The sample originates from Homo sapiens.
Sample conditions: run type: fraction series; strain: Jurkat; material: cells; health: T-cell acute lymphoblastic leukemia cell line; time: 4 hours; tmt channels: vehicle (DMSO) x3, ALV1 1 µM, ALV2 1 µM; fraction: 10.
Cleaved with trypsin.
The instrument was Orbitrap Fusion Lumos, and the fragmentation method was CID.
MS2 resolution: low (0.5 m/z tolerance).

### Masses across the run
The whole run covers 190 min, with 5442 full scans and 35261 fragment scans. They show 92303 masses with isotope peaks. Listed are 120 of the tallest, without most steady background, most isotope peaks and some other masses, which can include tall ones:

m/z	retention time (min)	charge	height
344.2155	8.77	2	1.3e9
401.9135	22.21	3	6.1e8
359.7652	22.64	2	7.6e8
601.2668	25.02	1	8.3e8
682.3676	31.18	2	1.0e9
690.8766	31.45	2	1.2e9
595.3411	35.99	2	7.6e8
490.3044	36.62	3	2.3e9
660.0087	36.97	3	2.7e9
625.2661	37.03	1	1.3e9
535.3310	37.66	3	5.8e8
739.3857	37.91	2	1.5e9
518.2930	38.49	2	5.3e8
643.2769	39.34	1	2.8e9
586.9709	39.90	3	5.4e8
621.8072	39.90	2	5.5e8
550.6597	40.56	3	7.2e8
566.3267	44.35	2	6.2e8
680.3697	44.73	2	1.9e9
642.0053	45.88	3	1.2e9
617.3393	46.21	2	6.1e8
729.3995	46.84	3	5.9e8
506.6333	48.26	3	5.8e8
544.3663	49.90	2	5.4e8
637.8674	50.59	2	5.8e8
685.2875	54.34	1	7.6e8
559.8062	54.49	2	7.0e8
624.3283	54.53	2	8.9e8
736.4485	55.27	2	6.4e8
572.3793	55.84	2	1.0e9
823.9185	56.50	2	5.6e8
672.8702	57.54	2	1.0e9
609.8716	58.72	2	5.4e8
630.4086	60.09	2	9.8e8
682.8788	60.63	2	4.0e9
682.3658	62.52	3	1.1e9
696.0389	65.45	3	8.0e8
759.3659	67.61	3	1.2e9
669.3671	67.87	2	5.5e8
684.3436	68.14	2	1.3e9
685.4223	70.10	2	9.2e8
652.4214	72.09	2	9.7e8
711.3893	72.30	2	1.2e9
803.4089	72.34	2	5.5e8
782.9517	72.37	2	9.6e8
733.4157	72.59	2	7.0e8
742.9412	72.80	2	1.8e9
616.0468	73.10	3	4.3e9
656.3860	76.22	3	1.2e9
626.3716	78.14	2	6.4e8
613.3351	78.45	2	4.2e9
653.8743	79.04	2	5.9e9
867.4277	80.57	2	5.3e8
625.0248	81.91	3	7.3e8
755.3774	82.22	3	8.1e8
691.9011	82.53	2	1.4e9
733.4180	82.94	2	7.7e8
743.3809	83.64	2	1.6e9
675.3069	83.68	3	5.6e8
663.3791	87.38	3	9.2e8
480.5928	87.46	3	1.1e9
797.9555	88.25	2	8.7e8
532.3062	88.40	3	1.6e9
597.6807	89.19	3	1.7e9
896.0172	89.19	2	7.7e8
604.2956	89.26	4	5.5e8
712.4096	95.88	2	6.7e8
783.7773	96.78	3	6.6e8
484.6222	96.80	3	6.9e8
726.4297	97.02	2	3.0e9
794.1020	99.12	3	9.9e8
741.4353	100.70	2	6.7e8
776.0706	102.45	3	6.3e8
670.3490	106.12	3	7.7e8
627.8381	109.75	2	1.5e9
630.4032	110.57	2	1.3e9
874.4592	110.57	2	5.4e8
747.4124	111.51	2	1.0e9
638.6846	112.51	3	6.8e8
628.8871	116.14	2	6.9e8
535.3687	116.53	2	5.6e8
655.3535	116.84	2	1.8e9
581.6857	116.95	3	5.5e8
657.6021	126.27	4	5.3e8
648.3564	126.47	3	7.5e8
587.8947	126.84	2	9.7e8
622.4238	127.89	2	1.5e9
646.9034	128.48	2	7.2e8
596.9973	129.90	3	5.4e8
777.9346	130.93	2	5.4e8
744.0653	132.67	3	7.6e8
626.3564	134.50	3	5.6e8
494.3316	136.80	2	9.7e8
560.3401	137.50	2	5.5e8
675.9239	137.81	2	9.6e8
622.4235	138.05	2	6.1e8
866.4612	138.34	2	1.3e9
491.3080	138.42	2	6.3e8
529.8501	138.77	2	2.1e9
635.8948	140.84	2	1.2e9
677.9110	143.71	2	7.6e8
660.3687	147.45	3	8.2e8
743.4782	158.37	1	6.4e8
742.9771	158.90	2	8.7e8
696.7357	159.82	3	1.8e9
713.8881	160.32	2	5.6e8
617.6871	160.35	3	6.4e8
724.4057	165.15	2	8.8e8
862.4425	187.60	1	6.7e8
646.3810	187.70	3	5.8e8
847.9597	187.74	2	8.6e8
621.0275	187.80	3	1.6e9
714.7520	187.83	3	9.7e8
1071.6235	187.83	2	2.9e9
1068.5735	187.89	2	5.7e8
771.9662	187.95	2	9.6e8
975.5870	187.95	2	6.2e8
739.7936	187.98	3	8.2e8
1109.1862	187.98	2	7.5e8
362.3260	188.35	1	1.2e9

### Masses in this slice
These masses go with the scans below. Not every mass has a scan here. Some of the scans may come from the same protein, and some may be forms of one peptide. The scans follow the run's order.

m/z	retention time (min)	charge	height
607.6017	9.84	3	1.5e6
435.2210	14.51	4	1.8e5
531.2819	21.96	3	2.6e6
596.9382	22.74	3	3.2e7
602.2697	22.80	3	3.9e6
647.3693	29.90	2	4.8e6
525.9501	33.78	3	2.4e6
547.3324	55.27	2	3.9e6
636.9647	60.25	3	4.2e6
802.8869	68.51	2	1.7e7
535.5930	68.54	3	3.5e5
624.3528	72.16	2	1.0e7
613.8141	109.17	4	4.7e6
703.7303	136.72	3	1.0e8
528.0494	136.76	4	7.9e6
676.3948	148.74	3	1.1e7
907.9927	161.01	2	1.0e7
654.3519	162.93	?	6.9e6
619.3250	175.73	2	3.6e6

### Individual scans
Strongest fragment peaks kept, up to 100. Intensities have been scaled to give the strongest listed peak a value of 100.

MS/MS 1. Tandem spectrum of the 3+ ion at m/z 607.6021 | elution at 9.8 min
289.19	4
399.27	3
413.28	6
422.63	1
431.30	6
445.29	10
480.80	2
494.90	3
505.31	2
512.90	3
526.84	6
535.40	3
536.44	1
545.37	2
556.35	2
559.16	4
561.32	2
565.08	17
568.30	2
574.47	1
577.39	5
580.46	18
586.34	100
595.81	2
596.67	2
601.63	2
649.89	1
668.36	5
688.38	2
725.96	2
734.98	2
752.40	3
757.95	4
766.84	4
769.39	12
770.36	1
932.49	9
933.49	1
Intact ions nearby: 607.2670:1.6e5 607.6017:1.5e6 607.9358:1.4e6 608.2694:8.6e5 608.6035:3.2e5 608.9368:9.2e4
Peptide: (+229.16)-M(+15.99)M(+15.99)NGGHYTYSENR
Chance of being right: 0.99
Protein: Parkinson disease protein 7 (PARK7, Q99497)
Peak assignments:
289.19  y2
445.29  b6^2+
505.31  y4
535.40  y8^2+
568.30  b8-18^2+
577.39  b8^2+
668.36  y5
752.40  b5
757.95  b11-18^2+
766.84  b11^2+
769.39  y6
770.36  y6 isotope
932.49  y7
933.49  y7 isotope

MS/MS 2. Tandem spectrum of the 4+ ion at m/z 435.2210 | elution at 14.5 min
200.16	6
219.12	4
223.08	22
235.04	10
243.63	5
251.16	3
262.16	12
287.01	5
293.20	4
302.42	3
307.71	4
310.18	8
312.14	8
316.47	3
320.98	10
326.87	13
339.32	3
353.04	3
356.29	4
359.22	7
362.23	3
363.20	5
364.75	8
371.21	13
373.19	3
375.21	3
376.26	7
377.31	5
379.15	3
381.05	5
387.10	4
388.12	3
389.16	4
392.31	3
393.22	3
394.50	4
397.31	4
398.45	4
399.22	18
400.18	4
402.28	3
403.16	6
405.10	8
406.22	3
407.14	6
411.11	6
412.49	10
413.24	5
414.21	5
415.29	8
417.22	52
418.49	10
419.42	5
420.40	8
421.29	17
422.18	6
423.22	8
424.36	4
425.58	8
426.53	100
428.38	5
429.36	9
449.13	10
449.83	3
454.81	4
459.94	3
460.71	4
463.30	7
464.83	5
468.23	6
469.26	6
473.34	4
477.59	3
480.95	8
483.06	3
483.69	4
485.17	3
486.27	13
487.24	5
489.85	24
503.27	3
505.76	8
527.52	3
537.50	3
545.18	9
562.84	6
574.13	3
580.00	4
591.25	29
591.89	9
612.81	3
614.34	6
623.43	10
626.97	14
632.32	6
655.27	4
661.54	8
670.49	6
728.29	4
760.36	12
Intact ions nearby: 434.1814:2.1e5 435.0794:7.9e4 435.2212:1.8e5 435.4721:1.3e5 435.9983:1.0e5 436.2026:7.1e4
Peptide: (+229.16)-EWSQHINGASHSR
Chance of being right: 0.99
Protein: Matrin-3 (MATR3, P43243)
Peak assignments:
262.16  y2
359.22  b1
364.75  y7^2+
399.22  y3
400.18  y3 isotope
421.29  y8^2+
486.27  y4
487.24  y4 isotope
489.85  y9^2+
591.25  b8^2+
626.97  b9^2+
632.32  b3
661.54  b10-18^2+
760.36  b4

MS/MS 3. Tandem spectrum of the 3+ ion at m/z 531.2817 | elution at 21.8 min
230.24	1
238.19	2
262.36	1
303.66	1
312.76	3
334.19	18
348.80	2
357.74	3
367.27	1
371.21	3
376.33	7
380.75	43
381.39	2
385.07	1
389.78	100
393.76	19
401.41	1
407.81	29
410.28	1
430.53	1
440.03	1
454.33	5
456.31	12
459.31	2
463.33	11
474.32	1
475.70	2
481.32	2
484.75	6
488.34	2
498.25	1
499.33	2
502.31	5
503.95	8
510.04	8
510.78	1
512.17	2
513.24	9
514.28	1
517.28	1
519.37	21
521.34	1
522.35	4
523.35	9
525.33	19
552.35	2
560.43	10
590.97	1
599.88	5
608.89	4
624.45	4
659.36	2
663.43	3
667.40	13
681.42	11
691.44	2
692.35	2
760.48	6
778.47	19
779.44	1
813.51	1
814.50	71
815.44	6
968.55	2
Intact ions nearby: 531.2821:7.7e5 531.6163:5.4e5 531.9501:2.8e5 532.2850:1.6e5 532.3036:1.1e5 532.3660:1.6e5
Peptide: (+229.16)-HGQDFPGTM(+15.99)K(+229.16)
Chance of being right: 0.99
Protein: Proto-oncogene vav (VAV1, P15498)
Peak assignments:
312.76  y3^2+
334.19  b4^2+
376.33  y1
380.75  y5-18^2+
389.78  y5^2+
407.81  b5^2+
454.33  y6-18^2+
456.31  b6^2+
463.33  y6^2+
484.75  b7^2+
523.35  y2
525.33  precursor-18^3+
599.88  b9-18^2+
608.89  b9^2+
624.45  y3
663.43  y4-18
667.40  b4
681.42  y4
760.48  y5-18
778.47  y5
779.44  y5 isotope
814.50  b5
815.44  b5 isotope
968.55  b7

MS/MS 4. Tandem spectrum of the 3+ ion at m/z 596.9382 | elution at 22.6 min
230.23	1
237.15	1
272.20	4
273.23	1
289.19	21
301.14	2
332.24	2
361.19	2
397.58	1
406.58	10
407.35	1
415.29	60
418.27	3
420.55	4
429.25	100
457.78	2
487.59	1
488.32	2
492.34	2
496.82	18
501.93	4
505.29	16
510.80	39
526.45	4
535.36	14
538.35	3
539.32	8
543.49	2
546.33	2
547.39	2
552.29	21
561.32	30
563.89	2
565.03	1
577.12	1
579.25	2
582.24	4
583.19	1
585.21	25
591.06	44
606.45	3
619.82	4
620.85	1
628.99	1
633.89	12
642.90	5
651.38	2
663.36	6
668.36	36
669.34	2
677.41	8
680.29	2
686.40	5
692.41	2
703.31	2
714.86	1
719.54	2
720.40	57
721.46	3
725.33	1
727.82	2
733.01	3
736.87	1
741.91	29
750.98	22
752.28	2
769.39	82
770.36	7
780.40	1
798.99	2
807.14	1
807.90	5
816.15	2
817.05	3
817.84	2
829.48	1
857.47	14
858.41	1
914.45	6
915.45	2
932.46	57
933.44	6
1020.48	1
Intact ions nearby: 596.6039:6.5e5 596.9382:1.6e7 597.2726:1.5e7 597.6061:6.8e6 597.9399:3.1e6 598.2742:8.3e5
Compared with scan 1, this peptide measures about 31.99 Da lighter. Shared peaks include that scan's y2, y4, y5, y6, y7 and y8^2+. Moved by the same mass, divided by the ion's charge: that scan's b5 to 720.40, b6^2+ to 429.25, b8^2+ to 561.32, b11^2+ to 750.98.
Peptide: (+229.16)-MMNGGHYTYSENR
Chance of being right: 0.99
Protein: Parkinson disease protein 7 (PARK7, Q99497)
Peak assignments:
272.20  y2-17
289.19  y2
418.27  y3
429.25  b6^2+
457.78  y7-18^2+
492.34  b2
505.29  y4
510.80  b7^2+
535.36  y8^2+
552.29  b8-18^2+
561.32  b8^2+
591.06  precursor-18^3+
606.45  b3
633.89  b9-18^2+
642.90  b9^2+
663.36  b4
668.36  y5
669.34  y5 isotope
686.40  b10^2+
703.31  b5-17
720.40  b5
721.46  b5 isotope
741.91  b11-18^2+
750.98  b11^2+
769.39  y6
770.36  y6 isotope
807.90  b12^2+
857.47  b6
858.41  b6 isotope
914.45  y7-18
915.45  y7-18 isotope
932.46  y7
933.44  y7 isotope

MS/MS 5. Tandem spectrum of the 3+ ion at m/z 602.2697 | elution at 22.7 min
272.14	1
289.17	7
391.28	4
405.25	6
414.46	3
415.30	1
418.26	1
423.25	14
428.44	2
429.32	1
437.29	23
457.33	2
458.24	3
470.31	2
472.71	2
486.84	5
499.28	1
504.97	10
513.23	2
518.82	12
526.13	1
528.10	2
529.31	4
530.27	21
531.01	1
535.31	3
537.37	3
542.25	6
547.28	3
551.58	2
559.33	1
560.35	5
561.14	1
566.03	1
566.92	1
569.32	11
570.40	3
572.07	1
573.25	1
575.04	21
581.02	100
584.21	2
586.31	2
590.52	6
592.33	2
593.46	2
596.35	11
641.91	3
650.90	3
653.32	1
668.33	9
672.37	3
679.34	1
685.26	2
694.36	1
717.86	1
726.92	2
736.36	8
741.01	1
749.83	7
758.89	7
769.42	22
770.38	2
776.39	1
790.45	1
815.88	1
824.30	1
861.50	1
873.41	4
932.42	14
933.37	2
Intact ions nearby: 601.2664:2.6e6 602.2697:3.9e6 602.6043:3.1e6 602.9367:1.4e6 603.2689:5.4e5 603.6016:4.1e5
Against scan 1, the neutral mass is about 16.00 Da lighter. Recurring here: that scan's y2, y5, y6, y7 and y8^2+. Shifted by that mass, divided by the ion's charge: that scan's b5 to 736.36, b6^2+ to 437.29, b8^2+ to 569.32, b11^2+ to 758.89.
Peptide: (+229.16)-MM(+15.99)NGGHYTYSENR
Chance of being right: 0.55
Lower-ranked matches: (+229.16)-M(+15.99)MNGGHYTYSENR (prob. 0.45)
These differ only in where the modification sits.
Protein: Parkinson disease protein 7 (PARK7, Q99497)
Peak assignments (first sequence):
289.17  y2
437.29  b6^2+
518.82  b7^2+
535.31  y8^2+
560.35  b8-18^2+
569.32  b8^2+
596.35  precursor-18^3+
650.90  b9^2+
668.33  y5
736.36  b5
749.83  b11-18^2+
758.89  b11^2+
769.42  y6
770.38  y6 isotope
873.41  b6
932.42  y7
933.37  y7 isotope

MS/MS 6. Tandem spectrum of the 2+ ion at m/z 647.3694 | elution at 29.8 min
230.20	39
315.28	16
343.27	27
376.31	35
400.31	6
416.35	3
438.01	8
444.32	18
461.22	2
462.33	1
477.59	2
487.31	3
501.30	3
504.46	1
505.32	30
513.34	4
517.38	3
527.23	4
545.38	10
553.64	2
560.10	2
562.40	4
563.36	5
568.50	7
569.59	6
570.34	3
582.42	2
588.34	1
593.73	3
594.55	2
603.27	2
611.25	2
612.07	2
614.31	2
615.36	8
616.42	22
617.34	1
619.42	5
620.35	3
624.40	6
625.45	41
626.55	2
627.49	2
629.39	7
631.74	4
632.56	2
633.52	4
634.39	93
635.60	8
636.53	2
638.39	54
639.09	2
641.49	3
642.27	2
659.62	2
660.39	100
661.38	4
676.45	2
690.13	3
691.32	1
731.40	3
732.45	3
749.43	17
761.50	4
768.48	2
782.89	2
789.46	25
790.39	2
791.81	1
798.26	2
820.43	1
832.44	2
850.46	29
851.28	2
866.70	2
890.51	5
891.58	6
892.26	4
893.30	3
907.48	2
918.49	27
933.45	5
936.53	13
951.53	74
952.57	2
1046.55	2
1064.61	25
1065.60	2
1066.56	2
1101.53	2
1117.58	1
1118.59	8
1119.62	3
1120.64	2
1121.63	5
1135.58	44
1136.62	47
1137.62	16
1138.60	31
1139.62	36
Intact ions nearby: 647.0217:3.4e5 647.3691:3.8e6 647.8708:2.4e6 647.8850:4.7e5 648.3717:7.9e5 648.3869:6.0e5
Peptide: (+229.16)-LTTDEEK(+229.16)
Chance of being right: 0.99
Protein: Ribosomal oxygenase 2 (RIOX2, Q8IUF8)
Peak assignments:
315.28  a1
343.27  b1
376.31  y1
416.35  a2
444.32  b2
487.31  y2-18
505.32  y2
517.38  a3
545.38  b3
616.42  y3-18
634.39  y3
638.39  precursor-18^2+
660.39  b4
661.38  b4 isotope
731.40  y4-18
749.43  y4
789.46  b5
790.39  b5 isotope
832.44  y5-18
850.46  y5
851.28  y5 isotope
890.51  a6
918.49  b6
933.45  y6-18
951.53  y6
952.57  y6 isotope

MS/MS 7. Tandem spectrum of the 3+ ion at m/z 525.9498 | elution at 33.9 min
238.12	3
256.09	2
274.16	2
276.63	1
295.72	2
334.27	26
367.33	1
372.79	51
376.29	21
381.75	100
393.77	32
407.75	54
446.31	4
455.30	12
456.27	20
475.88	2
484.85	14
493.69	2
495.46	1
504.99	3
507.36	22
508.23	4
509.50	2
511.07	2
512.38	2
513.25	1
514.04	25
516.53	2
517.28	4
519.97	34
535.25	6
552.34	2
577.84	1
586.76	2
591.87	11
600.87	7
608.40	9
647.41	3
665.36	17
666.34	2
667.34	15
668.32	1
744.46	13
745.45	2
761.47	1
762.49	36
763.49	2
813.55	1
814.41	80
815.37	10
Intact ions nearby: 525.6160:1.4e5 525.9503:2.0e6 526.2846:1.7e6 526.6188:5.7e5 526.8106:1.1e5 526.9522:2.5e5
Relative to scan 3, this peptide measures about 16.00 Da lighter. Recurring here: that scan's b4, b4^2+, b5, b5^2+, b6^2+, b7^2+ and y1. Shifted by that mass, divided by the ion's charge: that scan's b9^2+ to 600.87, y2 to 507.36, y3 to 608.40, y4 to 665.36, y5 to 762.49.
Peptide: (+229.16)-HGQDFPGTMK(+229.16)
Chance of being right: 0.99
Protein: Proto-oncogene vav (VAV1, P15498)
Peak assignments:
334.27  b4^2+
372.79  y5-18^2+
376.29  y1
381.75  y5^2+
407.75  b5^2+
446.31  y6-18^2+
455.30  y6^2+
456.27  b6^2+
475.88  b7-18^2+
484.85  b7^2+
507.36  y2
508.23  y2 isotope
519.97  precursor-18^3+
591.87  b9-18^2+
600.87  b9^2+
608.40  y3
647.41  y4-18
665.36  y4
666.34  y4 isotope
667.34  b4
668.32  b4 isotope
744.46  y5-18
745.45  y5-18 isotope
762.49  y5
763.49  y5 isotope
814.41  b5
815.37  b5 isotope

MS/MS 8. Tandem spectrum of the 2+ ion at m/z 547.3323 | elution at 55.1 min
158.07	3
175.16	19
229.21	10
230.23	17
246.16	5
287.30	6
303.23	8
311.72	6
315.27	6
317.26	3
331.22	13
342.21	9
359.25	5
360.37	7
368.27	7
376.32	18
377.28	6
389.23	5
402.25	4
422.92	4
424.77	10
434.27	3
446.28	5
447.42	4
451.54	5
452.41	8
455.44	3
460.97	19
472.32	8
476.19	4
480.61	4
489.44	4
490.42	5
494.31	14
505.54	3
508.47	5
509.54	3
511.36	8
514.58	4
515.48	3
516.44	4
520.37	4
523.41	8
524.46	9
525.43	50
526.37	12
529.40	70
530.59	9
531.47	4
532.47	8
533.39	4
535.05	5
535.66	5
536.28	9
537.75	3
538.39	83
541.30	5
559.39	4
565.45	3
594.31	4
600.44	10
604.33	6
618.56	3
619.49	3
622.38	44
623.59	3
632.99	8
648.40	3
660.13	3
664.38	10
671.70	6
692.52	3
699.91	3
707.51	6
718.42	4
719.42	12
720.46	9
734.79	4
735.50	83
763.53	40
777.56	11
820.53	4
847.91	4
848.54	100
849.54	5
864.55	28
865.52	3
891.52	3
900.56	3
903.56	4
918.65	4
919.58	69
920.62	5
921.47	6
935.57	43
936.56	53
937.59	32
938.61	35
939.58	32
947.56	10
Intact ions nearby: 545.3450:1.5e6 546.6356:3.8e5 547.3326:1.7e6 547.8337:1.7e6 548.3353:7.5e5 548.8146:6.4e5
Peptide: (+229.16)-TYQLLAR
Chance of being right: 0.99
Protein: Phosphatidylinositol 4,5-bisphosphate 3-kinase catalytic subunit gamma isoform (PIK3CG, P48736) (or a close relative)
Peak assignments:
175.16  y1
229.21  y2-17
246.16  y2
303.23  a1
331.22  b1
342.21  y3-17
359.25  y3
472.32  y4
494.31  b2
538.39  precursor-18^2+
594.31  a3
600.44  y5
604.33  b3-18
622.38  b3
718.42  b4-17
735.50  b4
763.53  y6
848.54  b5
849.54  b5 isotope
919.58  b6
920.62  b6 isotope

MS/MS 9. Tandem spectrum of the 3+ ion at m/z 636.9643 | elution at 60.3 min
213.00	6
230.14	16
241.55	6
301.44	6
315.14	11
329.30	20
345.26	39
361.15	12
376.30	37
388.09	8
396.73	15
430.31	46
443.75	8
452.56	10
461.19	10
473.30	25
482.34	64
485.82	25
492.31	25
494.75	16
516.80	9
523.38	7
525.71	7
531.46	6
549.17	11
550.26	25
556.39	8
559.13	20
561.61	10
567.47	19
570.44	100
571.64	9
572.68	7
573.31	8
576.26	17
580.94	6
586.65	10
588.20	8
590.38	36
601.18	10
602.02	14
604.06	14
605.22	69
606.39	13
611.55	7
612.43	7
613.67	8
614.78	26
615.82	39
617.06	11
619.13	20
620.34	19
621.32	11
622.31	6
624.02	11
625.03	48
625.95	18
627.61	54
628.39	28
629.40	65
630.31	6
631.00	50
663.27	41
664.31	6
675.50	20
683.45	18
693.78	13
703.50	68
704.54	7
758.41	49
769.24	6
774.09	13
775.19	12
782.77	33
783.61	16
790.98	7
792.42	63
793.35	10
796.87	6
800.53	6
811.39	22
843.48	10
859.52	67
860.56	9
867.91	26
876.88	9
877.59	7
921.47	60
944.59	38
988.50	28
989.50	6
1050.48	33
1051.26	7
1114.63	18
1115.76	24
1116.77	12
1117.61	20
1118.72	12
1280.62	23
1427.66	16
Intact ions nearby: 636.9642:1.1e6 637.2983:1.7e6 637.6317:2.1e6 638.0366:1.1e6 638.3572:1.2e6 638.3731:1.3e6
Peptide: (+229.16)-MMGNEEETEFHGLR
Chance of being right: 0.99
Protein: Ribosomal oxygenase 2 (RIOX2, Q8IUF8)
Peak assignments:
345.26  y3
361.15  b1
430.31  y7^2+
482.34  y4
485.82  y8-18^2+
492.31  b2
494.75  y8^2+
525.71  b7^2+
549.17  b3
567.47  b8-18^2+
576.26  b8^2+
612.43  y5-17
624.02  y10^2+
629.40  y5
630.31  y5 isotope
631.00  precursor-18^3+
663.27  b4
664.31  b4 isotope
758.41  y6
782.77  b11^2+
792.42  b5
793.35  b5 isotope
811.39  b12^2+
859.52  y7
860.56  y7 isotope
867.91  b13^2+
921.47  b6
988.50  y8
989.50  y8 isotope
1050.48  b7
1117.61  y9
1118.72  y9 isotope
1280.62  b9
1427.66  b10

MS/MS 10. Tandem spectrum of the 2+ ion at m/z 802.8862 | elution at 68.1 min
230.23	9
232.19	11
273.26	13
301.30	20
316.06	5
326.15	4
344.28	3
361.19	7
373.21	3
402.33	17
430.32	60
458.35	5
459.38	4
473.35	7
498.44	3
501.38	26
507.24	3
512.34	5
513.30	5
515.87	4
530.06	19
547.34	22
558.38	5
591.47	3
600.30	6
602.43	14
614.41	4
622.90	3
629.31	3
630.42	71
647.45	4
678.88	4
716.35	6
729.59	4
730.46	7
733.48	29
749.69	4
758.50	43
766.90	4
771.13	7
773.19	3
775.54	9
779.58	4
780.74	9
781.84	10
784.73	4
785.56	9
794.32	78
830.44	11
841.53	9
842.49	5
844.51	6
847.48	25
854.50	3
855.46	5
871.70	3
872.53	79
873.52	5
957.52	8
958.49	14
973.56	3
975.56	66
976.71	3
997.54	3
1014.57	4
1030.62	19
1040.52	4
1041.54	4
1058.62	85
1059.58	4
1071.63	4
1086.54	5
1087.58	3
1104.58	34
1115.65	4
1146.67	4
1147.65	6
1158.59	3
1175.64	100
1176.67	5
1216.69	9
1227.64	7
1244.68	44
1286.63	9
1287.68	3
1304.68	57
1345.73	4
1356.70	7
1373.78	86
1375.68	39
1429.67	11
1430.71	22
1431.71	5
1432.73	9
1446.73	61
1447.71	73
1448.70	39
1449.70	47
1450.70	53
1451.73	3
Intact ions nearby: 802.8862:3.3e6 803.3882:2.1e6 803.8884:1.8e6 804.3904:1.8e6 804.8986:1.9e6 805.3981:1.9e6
Peptide: (+229.16)-AEAEQNWWEGR
Chance of being right: 0.99
Protein: Proto-oncogene vav (VAV1, P15498)
Peak assignments:
232.19  y2
273.26  a1
301.30  b1
344.28  y3-17
361.19  y3
402.33  a2
430.32  b2
473.35  a3
501.38  b3
547.34  y4
602.43  a4
630.42  b4
716.35  y5-17
730.46  a5
733.48  y5
758.50  b5
794.32  precursor-18^2+
830.44  y6-17
844.51  a6
847.48  y6
854.50  b6-18
855.46  b6-17
872.53  b6
873.52  b6 isotope
957.52  y7-18
958.49  y7-17
975.56  y7
976.71  y7 isotope
1030.62  a7
1040.52  b7-18
1041.54  b7-17
1058.62  b7
1059.58  b7 isotope
1086.54  y8-18
1104.58  y8
1158.59  y9-17
1175.64  y9
1176.67  y9 isotope
1216.69  a8
1227.64  b8-17
1244.68  b8
1286.63  y10-18
1304.68  y10
1345.73  a9
1356.70  b9-17
1373.78  b9
1430.71  b10
1431.71  b10 isotope

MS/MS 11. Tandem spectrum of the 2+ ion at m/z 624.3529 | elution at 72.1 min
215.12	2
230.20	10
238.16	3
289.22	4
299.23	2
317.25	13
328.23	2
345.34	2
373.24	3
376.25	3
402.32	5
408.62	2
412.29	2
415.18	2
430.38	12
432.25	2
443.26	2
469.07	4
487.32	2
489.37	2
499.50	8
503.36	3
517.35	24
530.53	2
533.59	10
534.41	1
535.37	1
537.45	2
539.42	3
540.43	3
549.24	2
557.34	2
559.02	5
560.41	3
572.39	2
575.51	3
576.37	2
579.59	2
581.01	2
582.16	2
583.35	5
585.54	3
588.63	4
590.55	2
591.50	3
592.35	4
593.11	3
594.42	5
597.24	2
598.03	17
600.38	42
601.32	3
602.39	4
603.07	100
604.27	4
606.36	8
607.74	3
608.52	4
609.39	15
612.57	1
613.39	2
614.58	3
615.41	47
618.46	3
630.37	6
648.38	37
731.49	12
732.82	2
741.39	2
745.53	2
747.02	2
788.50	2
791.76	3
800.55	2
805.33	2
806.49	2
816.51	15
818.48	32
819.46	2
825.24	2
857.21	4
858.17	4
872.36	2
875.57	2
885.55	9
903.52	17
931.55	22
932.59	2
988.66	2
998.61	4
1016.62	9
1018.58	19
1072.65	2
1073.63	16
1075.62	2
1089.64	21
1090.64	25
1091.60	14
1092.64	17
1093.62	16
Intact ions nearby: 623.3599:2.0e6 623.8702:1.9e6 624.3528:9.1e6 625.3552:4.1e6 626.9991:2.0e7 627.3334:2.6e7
Peptide: (+229.16)-SLSMPASLGR
Chance of being right: 0.99
Protein: Matrin-3 (MATR3, P43243)
Peak assignments:
215.12  y2-17
289.22  a1
317.25  b1
328.23  y3-17
402.32  a2
415.18  y4-17
430.38  b2
489.37  a3
503.36  y5
517.35  b3
583.35  y6-17
600.38  y6
601.32  y6 isotope
615.41  precursor-18^2+
630.37  b4-18
648.38  b4
731.49  y7
745.53  b5
788.50  a6
816.51  b6
818.48  y8
819.46  y8 isotope
885.55  b7-18
903.52  b7
931.55  y9
932.59  y9 isotope
998.61  b8-18
1016.62  b8
1073.63  b9

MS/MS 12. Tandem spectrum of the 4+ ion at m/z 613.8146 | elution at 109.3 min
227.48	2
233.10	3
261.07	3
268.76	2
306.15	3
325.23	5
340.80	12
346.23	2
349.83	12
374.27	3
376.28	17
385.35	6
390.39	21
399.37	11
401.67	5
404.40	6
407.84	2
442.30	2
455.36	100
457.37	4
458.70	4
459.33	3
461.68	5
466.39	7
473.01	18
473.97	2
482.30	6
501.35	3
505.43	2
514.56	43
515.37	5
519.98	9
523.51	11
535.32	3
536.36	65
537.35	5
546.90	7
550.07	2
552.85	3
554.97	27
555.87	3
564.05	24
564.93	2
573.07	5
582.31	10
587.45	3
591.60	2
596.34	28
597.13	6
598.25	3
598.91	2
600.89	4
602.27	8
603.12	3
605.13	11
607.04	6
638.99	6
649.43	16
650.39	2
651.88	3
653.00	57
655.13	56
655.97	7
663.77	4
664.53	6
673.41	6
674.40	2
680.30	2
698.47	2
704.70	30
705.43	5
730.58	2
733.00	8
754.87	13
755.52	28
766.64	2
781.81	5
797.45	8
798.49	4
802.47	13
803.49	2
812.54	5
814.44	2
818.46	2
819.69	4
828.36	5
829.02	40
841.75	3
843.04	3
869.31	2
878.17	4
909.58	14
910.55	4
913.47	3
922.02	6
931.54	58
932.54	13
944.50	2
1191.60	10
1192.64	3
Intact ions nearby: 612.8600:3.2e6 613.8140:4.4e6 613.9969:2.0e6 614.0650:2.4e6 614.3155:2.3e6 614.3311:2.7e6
Peptide: (+229.16)-DHESVFTVSLWDC(+57.02)DRK(+229.16)
Chance of being right: 0.99
Protein: Phosphatidylinositol 4,5-bisphosphate 3-kinase catalytic subunit gamma isoform (PIK3CG, P48736)
Peak assignments:
349.83  b4^2+
376.28  y1
399.37  b5^2+
473.01  b6^2+
482.30  b2
514.56  y2-18 or b7-18^2+
523.51  b7^2+
554.97  y6^2+
564.05  b8-18^2+
655.13  y8^2+
698.47  b4
704.70  y9^2+
754.87  y10^2+
797.45  b5
798.49  b5 isotope
944.50  b6

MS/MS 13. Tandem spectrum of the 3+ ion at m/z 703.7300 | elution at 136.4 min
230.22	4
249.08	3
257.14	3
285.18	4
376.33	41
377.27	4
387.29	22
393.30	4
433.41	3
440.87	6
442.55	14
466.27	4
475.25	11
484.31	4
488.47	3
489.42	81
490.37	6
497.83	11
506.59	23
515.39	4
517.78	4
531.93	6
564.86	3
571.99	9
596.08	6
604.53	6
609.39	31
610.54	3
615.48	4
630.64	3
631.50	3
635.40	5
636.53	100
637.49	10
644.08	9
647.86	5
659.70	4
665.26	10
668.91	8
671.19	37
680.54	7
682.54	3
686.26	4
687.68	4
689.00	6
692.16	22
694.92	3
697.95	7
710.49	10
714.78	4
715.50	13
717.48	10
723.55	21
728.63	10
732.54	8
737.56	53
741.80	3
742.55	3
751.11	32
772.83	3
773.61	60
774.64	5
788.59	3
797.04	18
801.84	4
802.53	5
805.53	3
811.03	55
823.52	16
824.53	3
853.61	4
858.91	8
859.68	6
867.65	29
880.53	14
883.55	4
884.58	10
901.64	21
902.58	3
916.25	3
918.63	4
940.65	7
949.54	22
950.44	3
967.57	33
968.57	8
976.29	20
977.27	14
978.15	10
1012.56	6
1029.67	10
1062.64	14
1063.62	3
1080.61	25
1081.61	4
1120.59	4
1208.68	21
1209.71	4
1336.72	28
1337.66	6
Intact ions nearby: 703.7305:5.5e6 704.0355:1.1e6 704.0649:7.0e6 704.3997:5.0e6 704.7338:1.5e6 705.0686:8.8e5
Peptide: (+229.16)-YTDTLGSIQQHFLK(+229.16)
Chance of being right: 0.99
Protein: Proto-oncogene vav (VAV1, P15498)
Peak assignments:
376.33  y1
377.27  y1 isotope
387.29  y4^2+
393.30  b1
466.27  a2
475.25  b7-18^2+
484.31  b7^2+
489.42  y2
490.37  y2 isotope
515.39  y6^2+
571.99  y7^2+
609.39  b3
610.54  b3 isotope
615.48  y8^2+
636.53  y3
637.49  y3 isotope
644.08  y9^2+
668.91  b10^2+
710.49  b4
728.63  b11-18^2+
737.56  b11^2+
751.11  y11^2+
773.61  y4
774.64  y4 isotope
805.53  b5-18
811.03  b12^2+
823.52  b5
824.53  b5 isotope
867.65  b13^2+
880.53  b6
884.58  y5-17
901.64  y5
902.58  y5 isotope
949.54  b7-18
950.44  b7-18 isotope
967.57  b7
968.57  b7 isotope
1029.67  y6
1062.64  b8-18
1063.62  b8-18 isotope
1080.61  b8
1081.61  b8 isotope
1208.68  b9
1209.71  b9 isotope
1336.72  b10
1337.66  b10 isotope

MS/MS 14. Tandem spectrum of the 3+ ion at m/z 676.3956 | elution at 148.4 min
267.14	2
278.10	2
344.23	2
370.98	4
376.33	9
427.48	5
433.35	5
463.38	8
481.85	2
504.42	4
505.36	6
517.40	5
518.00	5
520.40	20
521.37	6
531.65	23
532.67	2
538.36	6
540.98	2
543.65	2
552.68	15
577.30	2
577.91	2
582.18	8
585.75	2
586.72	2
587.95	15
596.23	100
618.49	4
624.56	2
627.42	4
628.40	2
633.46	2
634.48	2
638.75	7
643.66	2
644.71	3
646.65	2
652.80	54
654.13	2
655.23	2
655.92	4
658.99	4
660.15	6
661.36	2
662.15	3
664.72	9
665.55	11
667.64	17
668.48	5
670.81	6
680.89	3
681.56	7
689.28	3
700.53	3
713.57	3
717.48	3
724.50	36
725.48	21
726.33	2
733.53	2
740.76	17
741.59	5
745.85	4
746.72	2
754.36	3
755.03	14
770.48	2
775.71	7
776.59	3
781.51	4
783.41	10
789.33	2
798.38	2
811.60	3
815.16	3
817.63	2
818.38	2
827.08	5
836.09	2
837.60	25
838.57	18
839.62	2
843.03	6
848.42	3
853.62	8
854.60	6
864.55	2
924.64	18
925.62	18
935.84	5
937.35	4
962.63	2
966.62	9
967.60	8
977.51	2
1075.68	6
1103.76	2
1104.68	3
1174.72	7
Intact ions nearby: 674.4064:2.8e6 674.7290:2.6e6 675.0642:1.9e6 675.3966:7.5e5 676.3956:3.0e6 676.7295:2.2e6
Peptide: (+229.16)-AGPTALLAHEIGFGSK(+229.16)
Chance of being right: 0.99
Protein: Parkinson disease protein 7 (PARK7, Q99497)
Peak assignments:
376.33  y1
463.38  y2
520.40  y3
521.37  y3 isotope
531.65  b9^2+
538.36  b4-18
552.68  y8^2+
587.95  y9^2+
596.23  b10^2+
627.42  b5
628.40  b5 isotope
652.80  b11^2+
667.64  y4
668.48  y4 isotope
724.50  y5
725.48  y5 isotope
783.41  b14^2+
837.60  y6
853.62  b7
854.60  b7 isotope
924.64  b8
966.62  y7
1174.72  y9

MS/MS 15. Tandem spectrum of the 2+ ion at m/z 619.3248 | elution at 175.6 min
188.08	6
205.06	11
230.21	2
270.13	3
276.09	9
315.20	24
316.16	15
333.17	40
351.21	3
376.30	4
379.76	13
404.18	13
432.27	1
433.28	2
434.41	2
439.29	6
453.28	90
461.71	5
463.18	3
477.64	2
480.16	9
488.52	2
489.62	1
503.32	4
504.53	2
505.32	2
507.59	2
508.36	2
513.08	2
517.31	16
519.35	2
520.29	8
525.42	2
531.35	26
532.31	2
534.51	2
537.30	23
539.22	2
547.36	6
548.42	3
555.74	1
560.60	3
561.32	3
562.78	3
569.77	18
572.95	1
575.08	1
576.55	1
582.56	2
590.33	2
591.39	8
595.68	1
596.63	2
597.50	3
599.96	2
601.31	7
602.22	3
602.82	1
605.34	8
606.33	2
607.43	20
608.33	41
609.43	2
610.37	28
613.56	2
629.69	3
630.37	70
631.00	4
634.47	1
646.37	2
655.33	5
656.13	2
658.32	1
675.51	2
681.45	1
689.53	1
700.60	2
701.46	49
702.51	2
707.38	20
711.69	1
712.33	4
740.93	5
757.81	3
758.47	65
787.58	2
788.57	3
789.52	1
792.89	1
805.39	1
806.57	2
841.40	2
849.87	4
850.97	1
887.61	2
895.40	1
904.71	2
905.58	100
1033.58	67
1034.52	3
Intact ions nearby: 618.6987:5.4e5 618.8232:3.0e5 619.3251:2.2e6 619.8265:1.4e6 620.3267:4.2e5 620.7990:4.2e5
Peptide: (+229.16)-DSVVAGFQW
Chance of being right: 0.99
Protein: Elongation factor 2 (EEF2, P13639)
Peak assignments:
205.06  y1
315.20  y2-18
333.17  y2
404.18  a2
463.18  y3-17
480.16  y3
503.32  a3
520.29  y4-17
531.35  b3
532.31  b3 isotope
537.30  y4
591.39  y5-17
608.33  y5
609.43  y5 isotope
610.37  precursor-18^2+
630.37  b4
701.46  b5
702.51  b5 isotope
707.38  y6
758.47  b6
905.58  b7
1033.58  b8
1034.52  b8 isotope

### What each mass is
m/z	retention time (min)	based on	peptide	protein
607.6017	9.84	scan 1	(+229.16)-M(+15.99)M(+15.99)NGGHYTYSENR	PARK7
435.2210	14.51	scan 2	(+229.16)-EWSQHINGASHSR	MATR3
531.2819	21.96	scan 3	(+229.16)-HGQDFPGTM(+15.99)K(+229.16)	VAV1
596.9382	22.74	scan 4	(+229.16)-MMNGGHYTYSENR	PARK7
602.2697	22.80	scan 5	(+229.16)-MM(+15.99)NGGHYTYSENR (site uncertain)	PARK7
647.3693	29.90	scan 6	(+229.16)-LTTDEEK(+229.16)	RIOX2
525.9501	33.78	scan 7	(+229.16)-HGQDFPGTMK(+229.16)	VAV1
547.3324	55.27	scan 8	(+229.16)-TYQLLAR	PIK3CG (or a close relative)
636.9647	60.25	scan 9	(+229.16)-MMGNEEETEFHGLR	RIOX2
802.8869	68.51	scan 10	(+229.16)-AEAEQNWWEGR	VAV1
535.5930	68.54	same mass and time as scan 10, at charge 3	(+229.16)-AEAEQNWWEGR	VAV1
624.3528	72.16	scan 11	(+229.16)-SLSMPASLGR	MATR3
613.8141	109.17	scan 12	(+229.16)-DHESVFTVSLWDC(+57.02)DRK(+229.16)	PIK3CG
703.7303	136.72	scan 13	(+229.16)-YTDTLGSIQQHFLK(+229.16)	VAV1
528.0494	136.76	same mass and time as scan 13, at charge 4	(+229.16)-YTDTLGSIQQHFLK(+229.16)	VAV1
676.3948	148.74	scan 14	(+229.16)-AGPTALLAHEIGFGSK(+229.16)	PARK7
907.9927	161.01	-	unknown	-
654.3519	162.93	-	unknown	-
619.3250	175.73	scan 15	(+229.16)-DSVVAGFQW	EEF2

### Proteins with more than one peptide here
- Scans 1, 4, 5 and 14: 2 peptides of Parkinson disease protein 7 (PARK7, Q99497). These scans cover residues 107-122 and 133-145 of its 189 residues.
- Scans 2 and 11: 2 peptides of Matrin-3 (MATR3, P43243). These scans cover residues 35-44 and 305-317 of its 847 residues.
- Scans 3, 7, 10 and 13: 3 peptides of Proto-oncogene vav (VAV1, P15498). These scans cover residues 209-222, 567-576 and 630-640 of its 845 residues.
- Scans 6 and 9: 2 peptides of Ribosomal oxygenase 2 (RIOX2, Q8IUF8). These scans cover residues 405-418 and 443-449 of its 465 residues.
- Scans 8 and 12: 2 peptides of Phosphatidylinositol 4,5-bisphosphate 3-kinase catalytic subunit gamma isoform (PIK3CG, P48736). These scans cover residues 345-360 and 607-613 of its 1102 residues. 1 of the peptides could also come from a close relative.